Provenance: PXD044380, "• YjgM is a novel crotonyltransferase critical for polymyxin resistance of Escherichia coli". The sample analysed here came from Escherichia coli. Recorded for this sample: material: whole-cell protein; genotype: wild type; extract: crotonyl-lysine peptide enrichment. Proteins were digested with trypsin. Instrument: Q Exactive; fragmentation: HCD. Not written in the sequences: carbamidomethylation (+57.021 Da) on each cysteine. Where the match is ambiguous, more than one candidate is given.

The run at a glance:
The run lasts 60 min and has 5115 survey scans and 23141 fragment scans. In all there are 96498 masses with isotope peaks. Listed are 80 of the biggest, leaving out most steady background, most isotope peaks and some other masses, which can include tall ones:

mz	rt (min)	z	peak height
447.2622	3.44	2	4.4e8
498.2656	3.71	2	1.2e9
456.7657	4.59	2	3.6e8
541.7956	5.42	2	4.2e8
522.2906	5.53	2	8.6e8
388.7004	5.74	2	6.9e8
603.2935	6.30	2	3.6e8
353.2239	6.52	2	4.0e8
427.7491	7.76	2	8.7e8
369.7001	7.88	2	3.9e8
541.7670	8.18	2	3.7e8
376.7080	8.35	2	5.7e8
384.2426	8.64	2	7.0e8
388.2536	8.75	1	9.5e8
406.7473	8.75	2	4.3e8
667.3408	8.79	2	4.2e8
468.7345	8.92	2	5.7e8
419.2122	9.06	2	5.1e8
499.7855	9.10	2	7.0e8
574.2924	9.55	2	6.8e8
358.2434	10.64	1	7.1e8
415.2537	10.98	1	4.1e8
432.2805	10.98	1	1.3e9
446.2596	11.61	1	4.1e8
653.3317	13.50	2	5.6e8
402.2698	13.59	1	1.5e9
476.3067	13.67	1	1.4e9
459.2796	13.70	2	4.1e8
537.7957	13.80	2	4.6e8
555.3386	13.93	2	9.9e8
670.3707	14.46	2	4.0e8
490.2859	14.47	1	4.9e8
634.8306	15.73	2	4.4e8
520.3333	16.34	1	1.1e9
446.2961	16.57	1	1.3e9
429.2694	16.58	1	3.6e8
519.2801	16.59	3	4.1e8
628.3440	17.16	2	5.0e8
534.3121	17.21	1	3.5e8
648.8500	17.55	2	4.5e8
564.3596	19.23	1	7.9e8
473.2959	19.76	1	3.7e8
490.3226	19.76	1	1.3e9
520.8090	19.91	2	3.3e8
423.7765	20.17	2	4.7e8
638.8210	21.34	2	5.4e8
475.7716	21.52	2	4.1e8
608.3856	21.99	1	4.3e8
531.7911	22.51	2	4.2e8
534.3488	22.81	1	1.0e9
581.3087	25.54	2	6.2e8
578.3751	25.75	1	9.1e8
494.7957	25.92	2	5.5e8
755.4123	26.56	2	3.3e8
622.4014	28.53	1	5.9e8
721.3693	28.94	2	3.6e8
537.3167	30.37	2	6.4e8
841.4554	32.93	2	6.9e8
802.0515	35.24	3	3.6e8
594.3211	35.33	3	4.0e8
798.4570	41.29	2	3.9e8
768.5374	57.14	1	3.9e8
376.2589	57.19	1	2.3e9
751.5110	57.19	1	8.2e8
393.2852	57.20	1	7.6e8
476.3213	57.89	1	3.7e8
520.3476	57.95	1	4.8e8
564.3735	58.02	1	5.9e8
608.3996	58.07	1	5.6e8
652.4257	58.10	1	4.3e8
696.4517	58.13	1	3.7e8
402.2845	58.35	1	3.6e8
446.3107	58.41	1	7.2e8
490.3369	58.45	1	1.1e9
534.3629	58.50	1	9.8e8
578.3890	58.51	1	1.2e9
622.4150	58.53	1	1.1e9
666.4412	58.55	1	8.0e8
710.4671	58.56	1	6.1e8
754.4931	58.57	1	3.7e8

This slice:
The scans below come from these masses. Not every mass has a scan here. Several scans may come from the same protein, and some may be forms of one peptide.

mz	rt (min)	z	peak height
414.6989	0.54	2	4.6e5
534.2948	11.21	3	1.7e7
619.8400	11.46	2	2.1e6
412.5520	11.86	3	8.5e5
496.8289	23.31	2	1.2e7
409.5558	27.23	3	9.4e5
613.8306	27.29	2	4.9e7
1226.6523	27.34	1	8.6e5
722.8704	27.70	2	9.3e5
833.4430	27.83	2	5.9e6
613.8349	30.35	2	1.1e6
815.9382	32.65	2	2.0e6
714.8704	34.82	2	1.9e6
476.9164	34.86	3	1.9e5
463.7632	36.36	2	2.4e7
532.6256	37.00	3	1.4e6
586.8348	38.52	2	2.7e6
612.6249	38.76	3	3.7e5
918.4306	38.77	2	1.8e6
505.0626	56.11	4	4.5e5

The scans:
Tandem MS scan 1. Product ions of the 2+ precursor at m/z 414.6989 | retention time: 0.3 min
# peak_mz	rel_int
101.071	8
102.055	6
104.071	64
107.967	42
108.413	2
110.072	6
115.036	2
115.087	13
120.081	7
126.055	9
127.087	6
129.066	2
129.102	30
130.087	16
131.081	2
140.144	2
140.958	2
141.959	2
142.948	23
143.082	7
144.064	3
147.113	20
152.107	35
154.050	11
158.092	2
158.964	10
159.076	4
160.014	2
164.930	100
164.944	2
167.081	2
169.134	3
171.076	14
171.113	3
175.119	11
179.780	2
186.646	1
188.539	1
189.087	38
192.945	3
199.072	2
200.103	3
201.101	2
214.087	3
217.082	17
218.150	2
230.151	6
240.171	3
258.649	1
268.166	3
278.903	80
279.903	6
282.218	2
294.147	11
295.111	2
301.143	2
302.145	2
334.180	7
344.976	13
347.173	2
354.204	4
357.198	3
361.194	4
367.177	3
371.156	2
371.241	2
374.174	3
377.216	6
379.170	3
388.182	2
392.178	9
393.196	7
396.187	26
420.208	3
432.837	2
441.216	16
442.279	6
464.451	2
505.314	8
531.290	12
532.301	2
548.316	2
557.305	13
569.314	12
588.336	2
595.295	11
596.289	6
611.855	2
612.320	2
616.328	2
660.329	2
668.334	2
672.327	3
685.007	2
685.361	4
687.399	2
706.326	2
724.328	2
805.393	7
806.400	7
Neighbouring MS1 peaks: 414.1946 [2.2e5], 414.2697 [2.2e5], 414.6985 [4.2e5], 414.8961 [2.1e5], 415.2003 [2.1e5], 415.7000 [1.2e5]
Call: not identified

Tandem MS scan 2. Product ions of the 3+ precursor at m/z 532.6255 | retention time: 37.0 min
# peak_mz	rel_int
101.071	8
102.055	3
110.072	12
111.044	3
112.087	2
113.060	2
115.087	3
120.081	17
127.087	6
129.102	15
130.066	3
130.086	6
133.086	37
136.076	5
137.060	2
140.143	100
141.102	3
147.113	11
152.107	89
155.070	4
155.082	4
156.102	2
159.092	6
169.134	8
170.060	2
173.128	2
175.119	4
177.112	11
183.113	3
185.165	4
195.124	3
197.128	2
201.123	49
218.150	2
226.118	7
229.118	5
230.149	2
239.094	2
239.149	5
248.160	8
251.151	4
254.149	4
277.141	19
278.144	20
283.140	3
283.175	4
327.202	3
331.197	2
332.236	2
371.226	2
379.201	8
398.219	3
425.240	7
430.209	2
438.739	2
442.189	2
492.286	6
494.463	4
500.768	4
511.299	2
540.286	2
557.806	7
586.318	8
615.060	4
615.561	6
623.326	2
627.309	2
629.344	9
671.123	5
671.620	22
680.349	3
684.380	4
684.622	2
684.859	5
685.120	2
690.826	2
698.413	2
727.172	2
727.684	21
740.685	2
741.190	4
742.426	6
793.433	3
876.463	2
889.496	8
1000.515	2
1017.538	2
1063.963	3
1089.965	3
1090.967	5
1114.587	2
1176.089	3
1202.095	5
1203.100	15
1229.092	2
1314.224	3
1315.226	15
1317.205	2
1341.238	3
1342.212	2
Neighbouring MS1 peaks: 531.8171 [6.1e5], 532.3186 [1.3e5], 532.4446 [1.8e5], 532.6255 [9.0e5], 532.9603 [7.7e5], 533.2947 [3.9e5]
Call: DLK(cr)GPQFLHIMTK
Confidence in the match: very strong
Source protein: 1-deoxy-D-xylulose-5-phosphate synthase (dxs, Q8XE76)
Peaks accounted for:
- imm Q, 101.07
- imm H, 110.07
- imm F, 120.08
- y1-H2O, 129.10
- y1-NH3, 130.09
- y1, 147.11
- a2, 201.12
- b2, 229.12
- y2-H2O, 230.15
- y2, 248.16
- internal GPQ, 283.14
- y3, 379.20
- internal FLH, 398.22
- b3, 425.24
- internal GPQF, 430.21
- y4, 492.29
- y8-NH3^2, 500.77
- internal FLHI, 511.30
- y9^2, 557.81
- y10^2, 586.32
- internal PQFLH, 623.33
- y5, 629.34
- y11^2, 684.38
- y6, 742.43
- y7, 889.50

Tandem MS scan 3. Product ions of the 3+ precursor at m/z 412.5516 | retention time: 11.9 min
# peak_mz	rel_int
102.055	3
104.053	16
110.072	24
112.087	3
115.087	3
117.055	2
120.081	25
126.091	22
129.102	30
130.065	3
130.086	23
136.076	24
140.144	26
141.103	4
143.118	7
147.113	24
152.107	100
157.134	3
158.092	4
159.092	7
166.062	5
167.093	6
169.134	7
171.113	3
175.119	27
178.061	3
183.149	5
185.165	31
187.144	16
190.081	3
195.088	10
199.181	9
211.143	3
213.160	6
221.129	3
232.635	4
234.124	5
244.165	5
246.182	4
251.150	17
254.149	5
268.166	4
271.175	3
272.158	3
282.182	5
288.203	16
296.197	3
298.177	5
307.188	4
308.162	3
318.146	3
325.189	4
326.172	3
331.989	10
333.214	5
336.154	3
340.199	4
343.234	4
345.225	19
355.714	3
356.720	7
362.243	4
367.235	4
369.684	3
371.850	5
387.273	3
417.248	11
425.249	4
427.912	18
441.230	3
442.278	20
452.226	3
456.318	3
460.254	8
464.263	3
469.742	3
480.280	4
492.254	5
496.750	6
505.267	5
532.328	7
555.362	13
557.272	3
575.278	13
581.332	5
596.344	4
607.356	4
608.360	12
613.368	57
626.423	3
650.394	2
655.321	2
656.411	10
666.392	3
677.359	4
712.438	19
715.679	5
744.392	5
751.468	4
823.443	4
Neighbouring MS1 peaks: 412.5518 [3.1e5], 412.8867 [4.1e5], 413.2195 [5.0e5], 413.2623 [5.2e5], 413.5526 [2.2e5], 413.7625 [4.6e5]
Call: TK(cr)GHYTFSVK
Confidence in the match: very strong
Source protein: Protein YobA (yobA, P0AA57)
Peaks accounted for:
- imm H, 110.07
- imm F, 120.08
- y1-H2O, 129.10
- y1-NH3, 130.09
- imm Y, 136.08
- y1, 147.11
- y2, 246.18
- b2, 298.18
- y3, 333.21
- b6-H2O^2, 369.68
- y7^2, 441.23
- b7^2, 452.23
- a4, 464.26
- y8^2, 469.74
- y4, 480.28
- b4, 492.25
- y5, 581.33
- b5, 655.32
- y6, 744.39

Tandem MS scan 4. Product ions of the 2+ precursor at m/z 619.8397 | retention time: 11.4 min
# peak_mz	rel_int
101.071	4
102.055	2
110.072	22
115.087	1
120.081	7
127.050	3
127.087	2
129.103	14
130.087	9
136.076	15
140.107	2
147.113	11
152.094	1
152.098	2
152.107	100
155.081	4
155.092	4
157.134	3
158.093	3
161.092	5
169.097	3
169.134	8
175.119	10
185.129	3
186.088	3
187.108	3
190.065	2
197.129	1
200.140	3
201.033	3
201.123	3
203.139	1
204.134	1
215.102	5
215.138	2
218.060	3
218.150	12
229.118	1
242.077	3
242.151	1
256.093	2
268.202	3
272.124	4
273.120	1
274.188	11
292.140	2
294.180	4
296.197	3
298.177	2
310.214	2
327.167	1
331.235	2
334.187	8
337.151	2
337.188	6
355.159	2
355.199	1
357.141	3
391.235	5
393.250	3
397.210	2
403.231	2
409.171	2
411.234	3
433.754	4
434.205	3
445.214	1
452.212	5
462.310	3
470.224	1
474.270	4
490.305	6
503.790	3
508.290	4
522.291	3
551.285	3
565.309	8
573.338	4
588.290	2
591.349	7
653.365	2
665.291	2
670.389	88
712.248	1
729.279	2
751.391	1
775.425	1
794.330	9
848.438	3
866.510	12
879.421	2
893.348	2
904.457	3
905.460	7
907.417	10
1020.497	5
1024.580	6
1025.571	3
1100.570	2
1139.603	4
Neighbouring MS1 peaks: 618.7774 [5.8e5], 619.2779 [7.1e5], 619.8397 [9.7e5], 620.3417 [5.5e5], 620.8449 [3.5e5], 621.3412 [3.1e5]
Call: VDGTK(cr)PVAEVR
Confidence in the match: very strong
Source protein: Adenylate kinase (adk, P69442)
Peaks accounted for:
- imm E, 102.06
- y1-NH3, 158.09
- y1, 175.12
- a2, 187.11
- b2, 215.10
- b3, 272.12
- y2, 274.19
- internal GTK(cr)-H2O, 337.19
- b4-H2O, 355.16
- internal GTK(cr), 355.20
- internal K(cr)PV, 393.25
- internal PVAE, 397.21
- y3, 403.23
- y7^2, 433.75
- internal DGTK(cr), 470.22
- y4, 474.27
- y9-H2O^2, 503.79
- b5-H2O, 551.29
- y5, 573.34
- y6-NH3, 653.37
- y6, 670.39
- y7, 866.51
- y9, 1024.58
- y10, 1139.60

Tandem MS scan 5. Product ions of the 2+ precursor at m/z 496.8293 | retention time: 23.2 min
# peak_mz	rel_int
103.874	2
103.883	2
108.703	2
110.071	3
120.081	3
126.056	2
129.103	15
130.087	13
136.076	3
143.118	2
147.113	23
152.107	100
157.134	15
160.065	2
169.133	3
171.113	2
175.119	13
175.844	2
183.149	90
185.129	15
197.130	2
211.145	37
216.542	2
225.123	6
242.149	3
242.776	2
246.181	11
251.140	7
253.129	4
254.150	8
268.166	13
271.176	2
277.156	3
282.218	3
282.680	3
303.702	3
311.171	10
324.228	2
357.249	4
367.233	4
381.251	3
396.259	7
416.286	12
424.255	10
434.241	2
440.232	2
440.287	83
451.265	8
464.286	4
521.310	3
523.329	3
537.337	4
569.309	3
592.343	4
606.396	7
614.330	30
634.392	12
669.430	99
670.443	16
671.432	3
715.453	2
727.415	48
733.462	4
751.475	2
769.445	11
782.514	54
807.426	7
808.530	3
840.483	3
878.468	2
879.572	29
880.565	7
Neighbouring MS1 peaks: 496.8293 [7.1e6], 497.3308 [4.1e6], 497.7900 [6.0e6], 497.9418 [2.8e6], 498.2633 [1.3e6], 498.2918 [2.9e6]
Call: LPIGK(cr)GIVK
Confidence in the match: very strong
Source protein: 1-deoxy-D-xylulose-5-phosphate synthase (dxs, Q8XE76)
Peaks accounted for:
- y1-H2O, 129.10
- y1-NH3, 130.09
- internal IG-CO, 143.12
- y1, 147.11
- internal IG, 171.11
- a2, 183.15
- b2, 211.15
- y2, 246.18
- internal GK(cr), 254.15
- internal PIG, 268.17
- internal GK(cr)G, 311.17
- b3, 324.23
- internal IGK(cr), 367.23
- b4, 381.25
- y4, 416.29
- internal IGK(cr)G, 424.26
- y8^2, 440.29
- internal PIGK(cr), 464.29
- internal PIGK(cr)G, 521.31
- a6, 606.40
- b6, 634.39
- y6, 669.43
- y7, 782.51
- y8, 879.57

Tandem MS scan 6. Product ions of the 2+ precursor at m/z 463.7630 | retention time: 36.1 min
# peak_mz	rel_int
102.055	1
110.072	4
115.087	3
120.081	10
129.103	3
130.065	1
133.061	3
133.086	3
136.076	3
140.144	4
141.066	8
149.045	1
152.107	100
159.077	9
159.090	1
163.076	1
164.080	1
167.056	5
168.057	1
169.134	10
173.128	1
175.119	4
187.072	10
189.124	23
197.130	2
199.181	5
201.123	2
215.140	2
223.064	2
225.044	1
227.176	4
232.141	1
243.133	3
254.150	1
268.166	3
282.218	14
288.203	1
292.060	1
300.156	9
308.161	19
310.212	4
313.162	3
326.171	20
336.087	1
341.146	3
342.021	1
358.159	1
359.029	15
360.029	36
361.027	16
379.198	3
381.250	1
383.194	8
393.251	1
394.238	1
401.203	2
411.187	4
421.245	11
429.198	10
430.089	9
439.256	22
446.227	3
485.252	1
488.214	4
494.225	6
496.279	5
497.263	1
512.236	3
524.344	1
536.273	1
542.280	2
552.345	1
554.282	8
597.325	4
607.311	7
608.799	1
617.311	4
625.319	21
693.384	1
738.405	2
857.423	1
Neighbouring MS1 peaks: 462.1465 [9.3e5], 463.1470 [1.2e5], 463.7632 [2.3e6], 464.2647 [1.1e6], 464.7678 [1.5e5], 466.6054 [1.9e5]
Call: ADLEK(cr)ILG
Confidence in the match: very strong
Source protein: Adenylate kinase (adk, P69442)
Peaks accounted for:
- imm E, 102.06
- a2, 159.08
- b2, 187.07
- y2, 189.12
- b3, 300.16
- b5^2, 313.16
- a4, 401.20
- b4-H2O, 411.19
- b4, 429.20
- a5, 597.33
- b5-H2O, 607.31
- b5, 625.32
- b6, 738.41

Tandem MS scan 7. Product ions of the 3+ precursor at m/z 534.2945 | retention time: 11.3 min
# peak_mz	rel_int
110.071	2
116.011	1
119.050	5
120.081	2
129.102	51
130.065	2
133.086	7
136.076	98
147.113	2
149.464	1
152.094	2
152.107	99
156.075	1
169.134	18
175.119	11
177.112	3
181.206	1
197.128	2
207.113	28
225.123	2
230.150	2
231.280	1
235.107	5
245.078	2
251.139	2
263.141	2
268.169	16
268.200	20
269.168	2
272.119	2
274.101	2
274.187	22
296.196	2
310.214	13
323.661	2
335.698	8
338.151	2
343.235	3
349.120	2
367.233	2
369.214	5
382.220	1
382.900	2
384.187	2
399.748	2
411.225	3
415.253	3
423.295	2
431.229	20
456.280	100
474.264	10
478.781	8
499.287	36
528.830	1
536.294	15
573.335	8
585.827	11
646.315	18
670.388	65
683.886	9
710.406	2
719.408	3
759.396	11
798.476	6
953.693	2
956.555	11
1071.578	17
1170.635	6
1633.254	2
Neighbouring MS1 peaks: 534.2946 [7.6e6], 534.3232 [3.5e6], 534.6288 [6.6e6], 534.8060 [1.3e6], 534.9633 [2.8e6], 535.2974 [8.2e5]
Against scan 4, the neutral mass is about 362.20 Da heavier. The peaks in common include that scan's y1, y2, y4, y5 and y6.
Call: YAK(cr)VDGTKPVAEVR
Confidence in the match: very strong
Source protein: Adenylate kinase (adk, P69442)
Peaks accounted for:
- imm Y, 136.08
- internal PV-CO, 169.13
- y1, 175.12
- internal PV, 197.13
- a2, 207.11
- internal TK, 230.15
- b2, 235.11
- internal K(cr)V-CO, 268.20
- internal DGT, 274.10
- y2, 274.19
- internal K(cr)V, 296.20
- y6^2, 335.70
- internal AK(cr)V, 367.23
- y7^2, 399.75
- internal K(cr)VD, 411.23
- b3, 431.23
- y4, 474.26
- y9^2, 478.78
- y10^2, 536.29
- y5, 573.34
- y11^2, 585.83
- y6, 670.39
- y12^2, 683.89
- y13-H2O^2, 710.41
- y13^2, 719.41
- y7, 798.48
- y9, 956.56
- y10, 1071.58
- y11, 1170.64

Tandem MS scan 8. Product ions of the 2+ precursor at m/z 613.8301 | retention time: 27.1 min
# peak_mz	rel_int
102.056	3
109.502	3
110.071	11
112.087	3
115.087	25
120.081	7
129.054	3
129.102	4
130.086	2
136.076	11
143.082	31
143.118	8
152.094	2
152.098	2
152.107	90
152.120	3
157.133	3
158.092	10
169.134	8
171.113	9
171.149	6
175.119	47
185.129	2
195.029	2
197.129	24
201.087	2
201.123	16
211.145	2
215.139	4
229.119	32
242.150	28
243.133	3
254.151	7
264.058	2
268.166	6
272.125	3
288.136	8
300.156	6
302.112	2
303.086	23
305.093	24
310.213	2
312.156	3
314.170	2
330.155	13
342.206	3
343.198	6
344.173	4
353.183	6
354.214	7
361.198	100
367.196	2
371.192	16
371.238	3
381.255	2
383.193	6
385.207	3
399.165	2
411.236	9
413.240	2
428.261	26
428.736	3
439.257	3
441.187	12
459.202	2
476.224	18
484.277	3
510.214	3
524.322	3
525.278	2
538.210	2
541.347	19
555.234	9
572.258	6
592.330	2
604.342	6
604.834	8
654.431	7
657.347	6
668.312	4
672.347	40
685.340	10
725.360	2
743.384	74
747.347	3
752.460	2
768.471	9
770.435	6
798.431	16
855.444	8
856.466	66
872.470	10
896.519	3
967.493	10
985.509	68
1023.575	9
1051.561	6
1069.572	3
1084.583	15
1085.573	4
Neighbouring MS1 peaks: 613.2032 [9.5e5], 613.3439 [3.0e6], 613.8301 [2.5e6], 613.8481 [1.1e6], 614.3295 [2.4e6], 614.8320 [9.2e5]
Call: AAVELAK(cr)DWR
Confidence in the match: very strong
Source protein: ATP-dependent protease subunit HslV (hslV, P0A7C0)
Peaks accounted for:
- imm E, 102.06
- imm R-NH3, 112.09
- a2, 115.09
- b2, 143.08
- internal AV-CO, 143.12
- internal LA-CO, 157.13
- y1-NH3, 158.09
- internal AV, 171.11
- y1, 175.12
- internal LA, 185.13
- internal VE-CO, 201.12
- internal EL-CO, 215.14
- internal VE, 229.12
- b3, 242.15
- internal EL, 243.13
- internal AK(cr), 268.17
- internal AVE, 300.16
- internal DW, 302.11
- internal K(cr)D, 312.16
- internal ELA, 314.17
- a4, 343.20
- y2-NH3, 344.17
- b4-H2O, 353.18
- y2, 361.20
- b4, 371.19
- internal AK(cr)D, 383.19
- internal AVEL, 413.24
- y6^2, 428.74
- y3-NH3, 459.20
- y3, 476.22
- b5, 484.28
- y4, 672.35
- y5, 743.38
- y6, 856.47
- y7-H2O, 967.49
- y7, 985.51
- y8, 1084.58

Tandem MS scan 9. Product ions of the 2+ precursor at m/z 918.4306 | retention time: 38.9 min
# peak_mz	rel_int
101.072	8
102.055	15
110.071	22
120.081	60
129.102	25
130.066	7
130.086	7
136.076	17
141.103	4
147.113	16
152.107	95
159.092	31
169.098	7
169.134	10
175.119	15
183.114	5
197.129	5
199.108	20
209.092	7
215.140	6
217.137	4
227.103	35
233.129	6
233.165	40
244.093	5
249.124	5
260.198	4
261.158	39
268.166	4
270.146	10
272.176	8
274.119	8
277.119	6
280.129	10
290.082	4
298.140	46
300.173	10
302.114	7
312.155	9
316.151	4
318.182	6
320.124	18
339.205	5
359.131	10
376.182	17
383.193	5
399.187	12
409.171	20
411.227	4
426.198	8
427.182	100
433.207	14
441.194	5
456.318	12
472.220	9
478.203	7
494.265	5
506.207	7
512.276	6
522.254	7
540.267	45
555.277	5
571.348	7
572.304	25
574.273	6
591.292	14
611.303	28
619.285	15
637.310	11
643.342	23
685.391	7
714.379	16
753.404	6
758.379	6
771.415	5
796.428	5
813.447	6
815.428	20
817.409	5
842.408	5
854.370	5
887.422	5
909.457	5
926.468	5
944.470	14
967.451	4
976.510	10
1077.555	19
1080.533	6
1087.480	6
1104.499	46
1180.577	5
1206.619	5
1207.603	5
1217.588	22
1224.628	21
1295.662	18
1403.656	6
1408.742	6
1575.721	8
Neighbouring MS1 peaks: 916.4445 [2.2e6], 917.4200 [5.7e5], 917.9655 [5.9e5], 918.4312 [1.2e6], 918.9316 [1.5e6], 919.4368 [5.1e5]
Call: IFGDWLCETAAK(cr)DNK
Confidence in the match: strong
Source protein: 1-deoxy-D-xylulose-5-phosphate synthase (dxs, Q8XE76)
Peaks accounted for:
- imm E, 102.06
- imm F, 120.08
- y1-H2O, 129.10
- y1-NH3, 130.09
- y1, 147.11
- imm W, 159.09
- a2, 233.17
- b2, 261.16
- b3-H2O, 300.17
- b3, 318.18
- internal FGD, 320.12
- internal AAK(cr), 339.21
- y3, 376.18
- internal AK(cr)D, 383.19
- internal K(cr)DN, 426.20
- b4, 433.21
- internal GDWL, 472.22
- internal FGDW, 506.21
- y4-NH3, 555.28
- y4, 572.30
- a5, 591.29
- b5, 619.29
- y5, 643.34
- y6, 714.38
- y7, 815.43
- y8-H2O, 926.47
- y8, 944.47
- y9-NH3, 1087.48
- y9, 1104.50
- y10, 1217.59
- y11, 1403.66
- b13, 1575.72

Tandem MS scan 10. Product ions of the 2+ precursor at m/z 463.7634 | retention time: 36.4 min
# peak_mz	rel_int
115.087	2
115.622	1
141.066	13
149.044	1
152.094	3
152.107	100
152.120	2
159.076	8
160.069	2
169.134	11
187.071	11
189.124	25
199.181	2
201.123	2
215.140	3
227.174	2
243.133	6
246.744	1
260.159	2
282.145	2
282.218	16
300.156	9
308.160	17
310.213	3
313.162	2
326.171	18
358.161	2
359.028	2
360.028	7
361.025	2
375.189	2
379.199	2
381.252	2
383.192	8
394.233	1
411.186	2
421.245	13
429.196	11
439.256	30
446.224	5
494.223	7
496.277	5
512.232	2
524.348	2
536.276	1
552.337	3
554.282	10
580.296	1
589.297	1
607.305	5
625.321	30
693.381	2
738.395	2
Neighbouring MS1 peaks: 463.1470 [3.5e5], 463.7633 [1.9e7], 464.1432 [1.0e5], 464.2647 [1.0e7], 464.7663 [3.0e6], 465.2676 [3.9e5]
The same precursor as scan 6 and at about the same time. Recurring here: that scan's b2, b3, b4, b5, b5^2, b6 and y2.
Call: ADLEK(cr)ILG
Confidence in the match: very strong
Source protein: Adenylate kinase (adk, P69442)
Peaks accounted for:
- a2, 159.08
- b2, 187.07
- y2, 189.12
- b3-H2O, 282.15
- b3, 300.16
- b5^2, 313.16
- internal DLE, 358.16
- b4-H2O, 411.19
- internal LEK(cr)-H2O, 421.25
- b4, 429.20
- internal LEK(cr), 439.26
- internal LEK(cr)I, 552.34
- internal DLEK(cr), 554.28
- b5-H2O, 607.31
- b5, 625.32
- b6, 738.40

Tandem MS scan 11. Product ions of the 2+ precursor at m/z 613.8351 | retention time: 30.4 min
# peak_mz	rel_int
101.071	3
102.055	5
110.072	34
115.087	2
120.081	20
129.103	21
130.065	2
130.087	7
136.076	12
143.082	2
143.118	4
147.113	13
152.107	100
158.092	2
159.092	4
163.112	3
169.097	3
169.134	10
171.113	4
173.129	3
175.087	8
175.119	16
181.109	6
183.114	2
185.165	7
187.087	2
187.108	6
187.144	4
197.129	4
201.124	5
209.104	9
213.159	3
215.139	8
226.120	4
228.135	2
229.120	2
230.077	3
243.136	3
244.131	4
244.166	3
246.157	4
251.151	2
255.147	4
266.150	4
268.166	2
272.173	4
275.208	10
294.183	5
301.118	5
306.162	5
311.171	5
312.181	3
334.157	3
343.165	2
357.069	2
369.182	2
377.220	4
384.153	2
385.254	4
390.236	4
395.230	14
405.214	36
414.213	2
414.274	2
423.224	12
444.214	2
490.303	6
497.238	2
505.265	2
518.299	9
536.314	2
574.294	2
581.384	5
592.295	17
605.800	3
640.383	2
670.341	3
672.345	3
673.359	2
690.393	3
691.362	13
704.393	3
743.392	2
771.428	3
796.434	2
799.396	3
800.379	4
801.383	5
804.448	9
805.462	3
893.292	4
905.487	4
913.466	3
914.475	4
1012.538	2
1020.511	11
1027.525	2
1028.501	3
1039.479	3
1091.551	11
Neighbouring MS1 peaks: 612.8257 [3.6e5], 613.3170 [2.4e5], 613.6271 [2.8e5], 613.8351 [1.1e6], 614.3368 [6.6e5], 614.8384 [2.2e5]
Call: AAVELAK(cr)DWR
Confidence in the match: weak
Source protein: ATP-dependent protease subunit HslV (hslV, P0A7C0), if the peptide is right
Peaks accounted for:
- imm E, 102.06
- a2, 115.09
- b2, 143.08
- y1-NH3, 158.09
- imm W, 159.09
- y1, 175.12
- y4, 672.35
- y5, 743.39

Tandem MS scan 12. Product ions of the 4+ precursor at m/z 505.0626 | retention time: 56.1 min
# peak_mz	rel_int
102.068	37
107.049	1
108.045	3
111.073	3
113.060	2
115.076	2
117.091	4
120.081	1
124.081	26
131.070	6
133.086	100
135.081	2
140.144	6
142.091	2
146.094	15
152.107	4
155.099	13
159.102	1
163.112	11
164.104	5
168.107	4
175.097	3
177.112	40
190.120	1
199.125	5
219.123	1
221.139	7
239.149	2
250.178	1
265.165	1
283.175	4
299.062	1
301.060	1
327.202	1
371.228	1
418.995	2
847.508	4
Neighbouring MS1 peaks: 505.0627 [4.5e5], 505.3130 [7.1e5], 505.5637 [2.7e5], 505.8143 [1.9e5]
Call: unassigned

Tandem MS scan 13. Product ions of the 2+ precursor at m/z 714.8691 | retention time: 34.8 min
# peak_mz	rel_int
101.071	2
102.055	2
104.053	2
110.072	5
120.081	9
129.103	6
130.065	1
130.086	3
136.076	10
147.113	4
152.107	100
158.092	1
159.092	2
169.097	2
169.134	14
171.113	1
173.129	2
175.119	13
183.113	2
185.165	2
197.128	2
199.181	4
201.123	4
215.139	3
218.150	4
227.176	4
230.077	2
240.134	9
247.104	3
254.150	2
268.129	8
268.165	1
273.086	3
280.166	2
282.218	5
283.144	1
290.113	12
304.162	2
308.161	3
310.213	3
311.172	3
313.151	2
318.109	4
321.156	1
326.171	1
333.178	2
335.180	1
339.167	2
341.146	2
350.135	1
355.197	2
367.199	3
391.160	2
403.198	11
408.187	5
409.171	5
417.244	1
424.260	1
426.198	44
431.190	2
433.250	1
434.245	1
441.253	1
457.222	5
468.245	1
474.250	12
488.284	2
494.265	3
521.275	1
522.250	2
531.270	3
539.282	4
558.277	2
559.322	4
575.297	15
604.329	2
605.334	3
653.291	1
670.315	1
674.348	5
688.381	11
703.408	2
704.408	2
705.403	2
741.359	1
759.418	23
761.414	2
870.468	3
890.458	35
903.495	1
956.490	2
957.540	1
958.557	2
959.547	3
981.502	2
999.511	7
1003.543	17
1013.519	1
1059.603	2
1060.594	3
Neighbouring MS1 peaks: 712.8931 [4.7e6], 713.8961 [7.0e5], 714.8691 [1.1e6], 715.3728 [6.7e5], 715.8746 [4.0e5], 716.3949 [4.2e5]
Call: DNK(cr)LMAITPAMR
Confidence in the match: very strong
Source protein: 1-deoxy-D-xylulose-5-phosphate synthase (dxs, Q8XE76)
Peaks accounted for:
- imm M, 104.05
- y1-NH3, 158.09
- y1, 175.12
- b2, 230.08
- b3-H2O, 408.19
- b3-NH3, 409.17
- b3, 426.20
- internal K(cr)LM, 441.25
- y4-NH3, 457.22
- y4, 474.25
- b4-H2O, 521.28
- b4-NH3, 522.25
- b4, 539.28
- y5, 575.30
- b5-NH3, 653.29
- y6, 688.38
- b6, 741.36
- y7, 759.42
- y8, 890.46
- y9, 1003.54

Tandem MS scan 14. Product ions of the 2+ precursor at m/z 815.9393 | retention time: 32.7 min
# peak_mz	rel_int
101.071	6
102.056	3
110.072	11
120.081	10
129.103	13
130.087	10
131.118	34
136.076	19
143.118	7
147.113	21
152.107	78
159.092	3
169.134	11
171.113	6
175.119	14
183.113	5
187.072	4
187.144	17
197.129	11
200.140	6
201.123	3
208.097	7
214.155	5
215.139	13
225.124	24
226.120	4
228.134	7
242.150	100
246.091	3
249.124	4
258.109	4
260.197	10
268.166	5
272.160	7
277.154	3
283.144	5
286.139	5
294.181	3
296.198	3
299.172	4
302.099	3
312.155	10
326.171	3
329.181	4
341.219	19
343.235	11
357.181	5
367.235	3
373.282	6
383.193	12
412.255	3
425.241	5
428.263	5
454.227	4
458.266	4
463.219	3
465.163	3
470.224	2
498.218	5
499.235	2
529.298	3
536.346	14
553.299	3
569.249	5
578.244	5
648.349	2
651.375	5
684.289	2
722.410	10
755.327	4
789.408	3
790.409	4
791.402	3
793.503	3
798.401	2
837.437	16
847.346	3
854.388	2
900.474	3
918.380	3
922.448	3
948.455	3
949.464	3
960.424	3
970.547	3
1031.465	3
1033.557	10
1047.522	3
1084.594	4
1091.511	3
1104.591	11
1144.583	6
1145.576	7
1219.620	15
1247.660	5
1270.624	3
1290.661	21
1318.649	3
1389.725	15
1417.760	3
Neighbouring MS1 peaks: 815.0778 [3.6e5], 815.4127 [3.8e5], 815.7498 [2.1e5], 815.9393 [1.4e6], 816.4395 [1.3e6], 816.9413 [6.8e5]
Call: LQVADAK(cr)DADYLIK
Confidence in the match: very strong
Source protein: Thiamine-monophosphate kinase (thiL, Q8XE87)
Peaks accounted for:
- imm Q, 101.07
- y1-H2O, 129.10
- y1-NH3, 130.09
- imm Y, 136.08
- y1, 147.11
- a2, 214.16
- b2-NH3, 225.12
- b2, 242.15
- internal ADA, 258.11
- y2, 260.20
- internal VAD, 286.14
- internal QVA, 299.17
- internal DAD, 302.10
- b3, 341.22
- y3, 373.28
- internal DAK(cr), 383.19
- b4, 412.26
- internal ADAK(cr), 454.23
- internal ADYL, 463.22
- internal DADY, 465.16
- internal DAK(cr)D, 498.22
- y4, 536.35
- y5, 651.38
- y6, 722.41
- y7, 837.44
- y8, 1033.56
- y9, 1104.59
- y10, 1219.62
- y11, 1290.66
- y12, 1389.73

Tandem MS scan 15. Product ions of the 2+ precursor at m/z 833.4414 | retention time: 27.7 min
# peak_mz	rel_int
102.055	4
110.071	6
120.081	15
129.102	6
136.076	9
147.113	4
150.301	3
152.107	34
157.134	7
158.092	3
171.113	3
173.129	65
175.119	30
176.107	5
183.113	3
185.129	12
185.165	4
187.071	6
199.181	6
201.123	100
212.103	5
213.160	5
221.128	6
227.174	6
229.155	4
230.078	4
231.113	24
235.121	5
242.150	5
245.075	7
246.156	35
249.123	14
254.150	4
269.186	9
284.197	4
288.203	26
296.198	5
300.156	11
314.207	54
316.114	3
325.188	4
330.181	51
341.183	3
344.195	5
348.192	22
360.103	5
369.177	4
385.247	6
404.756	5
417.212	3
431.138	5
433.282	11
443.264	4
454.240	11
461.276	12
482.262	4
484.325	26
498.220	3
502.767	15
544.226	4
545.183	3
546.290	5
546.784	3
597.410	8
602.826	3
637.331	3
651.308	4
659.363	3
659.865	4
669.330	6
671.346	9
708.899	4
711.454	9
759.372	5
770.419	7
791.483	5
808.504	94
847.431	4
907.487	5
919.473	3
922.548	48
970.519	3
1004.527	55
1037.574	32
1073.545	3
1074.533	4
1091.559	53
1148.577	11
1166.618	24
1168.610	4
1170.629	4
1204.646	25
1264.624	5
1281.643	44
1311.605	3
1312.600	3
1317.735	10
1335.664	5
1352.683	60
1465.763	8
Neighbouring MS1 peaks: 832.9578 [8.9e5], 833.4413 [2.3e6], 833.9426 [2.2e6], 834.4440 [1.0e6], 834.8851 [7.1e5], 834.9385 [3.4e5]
Call: SLIADEDNPNLK(cr)LR
Confidence in the match: very strong
Source protein: Iron-sulfur cluster insertion protein ErpA (erpA, P0ACC5)
Peaks accounted for:
- imm E, 102.06
- internal IA-CO, 157.13
- y1-NH3, 158.09
- a2, 173.13
- y1, 175.12
- b2-H2O, 183.11
- internal IA, 185.13
- internal AD, 187.07
- internal LI-CO, 199.18
- b2, 201.12
- internal NP, 212.10
- internal LI, 227.17
- internal DN, 230.08
- internal DE, 245.08
- y2, 288.20
- b3-H2O, 296.20
- internal IAD, 300.16
- b3, 314.21
- internal ADE, 316.11
- internal PNL, 325.19
- internal DED, 360.10
- b4, 385.25
- internal ADED, 431.14
- b5-H2O, 482.26
- y3, 484.33
- y4, 597.41
- y5, 711.45
- y6-NH3, 791.48
- y6, 808.50
- y7, 922.55
- y8, 1037.57
- y9, 1166.62
- y10-NH3, 1264.62
- y10, 1281.64
- y11-NH3, 1335.66
- y11, 1352.68
- y12, 1465.76

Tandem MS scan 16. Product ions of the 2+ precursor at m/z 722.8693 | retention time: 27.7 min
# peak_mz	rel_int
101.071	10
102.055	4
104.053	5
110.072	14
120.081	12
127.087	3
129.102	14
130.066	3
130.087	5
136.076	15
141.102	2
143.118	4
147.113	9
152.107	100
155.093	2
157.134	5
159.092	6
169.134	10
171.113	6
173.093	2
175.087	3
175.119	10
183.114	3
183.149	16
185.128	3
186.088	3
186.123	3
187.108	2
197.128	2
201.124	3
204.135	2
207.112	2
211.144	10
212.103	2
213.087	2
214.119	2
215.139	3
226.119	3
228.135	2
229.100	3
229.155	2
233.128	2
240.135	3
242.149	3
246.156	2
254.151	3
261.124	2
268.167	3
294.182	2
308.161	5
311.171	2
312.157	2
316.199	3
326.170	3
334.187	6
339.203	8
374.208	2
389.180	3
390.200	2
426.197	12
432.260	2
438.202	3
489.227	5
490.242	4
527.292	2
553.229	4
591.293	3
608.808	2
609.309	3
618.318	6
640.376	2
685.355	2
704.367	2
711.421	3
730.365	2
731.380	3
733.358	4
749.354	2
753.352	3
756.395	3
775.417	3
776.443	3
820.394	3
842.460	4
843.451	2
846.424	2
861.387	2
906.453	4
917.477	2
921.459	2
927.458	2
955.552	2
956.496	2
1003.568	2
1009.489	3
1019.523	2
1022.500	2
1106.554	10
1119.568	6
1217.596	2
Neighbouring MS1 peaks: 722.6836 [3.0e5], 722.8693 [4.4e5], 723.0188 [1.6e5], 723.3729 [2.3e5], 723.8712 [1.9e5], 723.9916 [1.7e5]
Against scan 13, the neutral mass is about 16.00 Da heavier. Recurring here: scan 13's b3 and y1. Moved by the same mass: scan 13's y4 to 490.24, y5 to 591.29, y6 to 704.37, y7 to 775.42, y8 to 906.45.
Call: DNK(cr)LMAITPAM(ox)R
Confidence in the match: strong
Source protein: 1-deoxy-D-xylulose-5-phosphate synthase (dxs, Q8XE76)
Peaks accounted for:
- imm M, 104.05
- y1, 175.12
- b3, 426.20
- y4, 490.24
- y5-CH4SO, 527.29
- y5, 591.29
- y6-CH4SO, 640.38
- y6, 704.37
- y7, 775.42
- y8-CH4SO, 842.46
- y8, 906.45
- y9, 1019.52
- b10-NH3, 1106.55

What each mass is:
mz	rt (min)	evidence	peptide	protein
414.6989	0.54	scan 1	unlabelled	-
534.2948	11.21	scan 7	YAK(cr)VDGTKPVAEVR	adk
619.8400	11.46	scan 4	VDGTK(cr)PVAEVR	adk
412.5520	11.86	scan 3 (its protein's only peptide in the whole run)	TK(cr)GHYTFSVK	yobA (rests on one peptide)
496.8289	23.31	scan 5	LPIGK(cr)GIVK	dxs
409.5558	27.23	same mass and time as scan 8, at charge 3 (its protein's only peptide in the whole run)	AAVELAK(cr)DWR	hslV (rests on one peptide)
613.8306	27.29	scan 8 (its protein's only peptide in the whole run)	AAVELAK(cr)DWR	hslV (rests on one peptide)
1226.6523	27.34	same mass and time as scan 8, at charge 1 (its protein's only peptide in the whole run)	AAVELAK(cr)DWR	hslV (rests on one peptide)
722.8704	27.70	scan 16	DNK(cr)LMAITPAM(ox)R	dxs
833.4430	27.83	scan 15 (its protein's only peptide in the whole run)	SLIADEDNPNLK(cr)LR	erpA (rests on one peptide)
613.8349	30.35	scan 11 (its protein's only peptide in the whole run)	AAVELAK(cr)DWR (only a guess)	hslV, if the peptide is right (rests on one peptide)
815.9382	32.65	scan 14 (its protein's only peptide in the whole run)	LQVADAK(cr)DADYLIK	thiL (rests on one peptide)
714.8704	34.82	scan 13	DNK(cr)LMAITPAMR	dxs
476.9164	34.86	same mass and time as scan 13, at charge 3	DNK(cr)LMAITPAMR	dxs
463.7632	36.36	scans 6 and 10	ADLEK(cr)ILG	adk
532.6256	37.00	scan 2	DLK(cr)GPQFLHIMTK	dxs
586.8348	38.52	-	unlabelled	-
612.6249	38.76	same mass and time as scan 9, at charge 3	IFGDWLCETAAK(cr)DNK	dxs
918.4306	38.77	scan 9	IFGDWLCETAAK(cr)DNK	dxs
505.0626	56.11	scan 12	unlabelled	-

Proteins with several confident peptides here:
- Scans 2, 5, 9, 13 and 16: 4 peptides of 1-deoxy-D-xylulose-5-phosphate synthase (dxs, Q8XE76). These scans cover residues 271-283, 324-347 and 492-500 of its 620 residues.
- Scans 4, 6, 7 and 10: 3 peptides of Adenylate kinase (adk, P69442). These scans cover residues 193-214 of its 214 residues.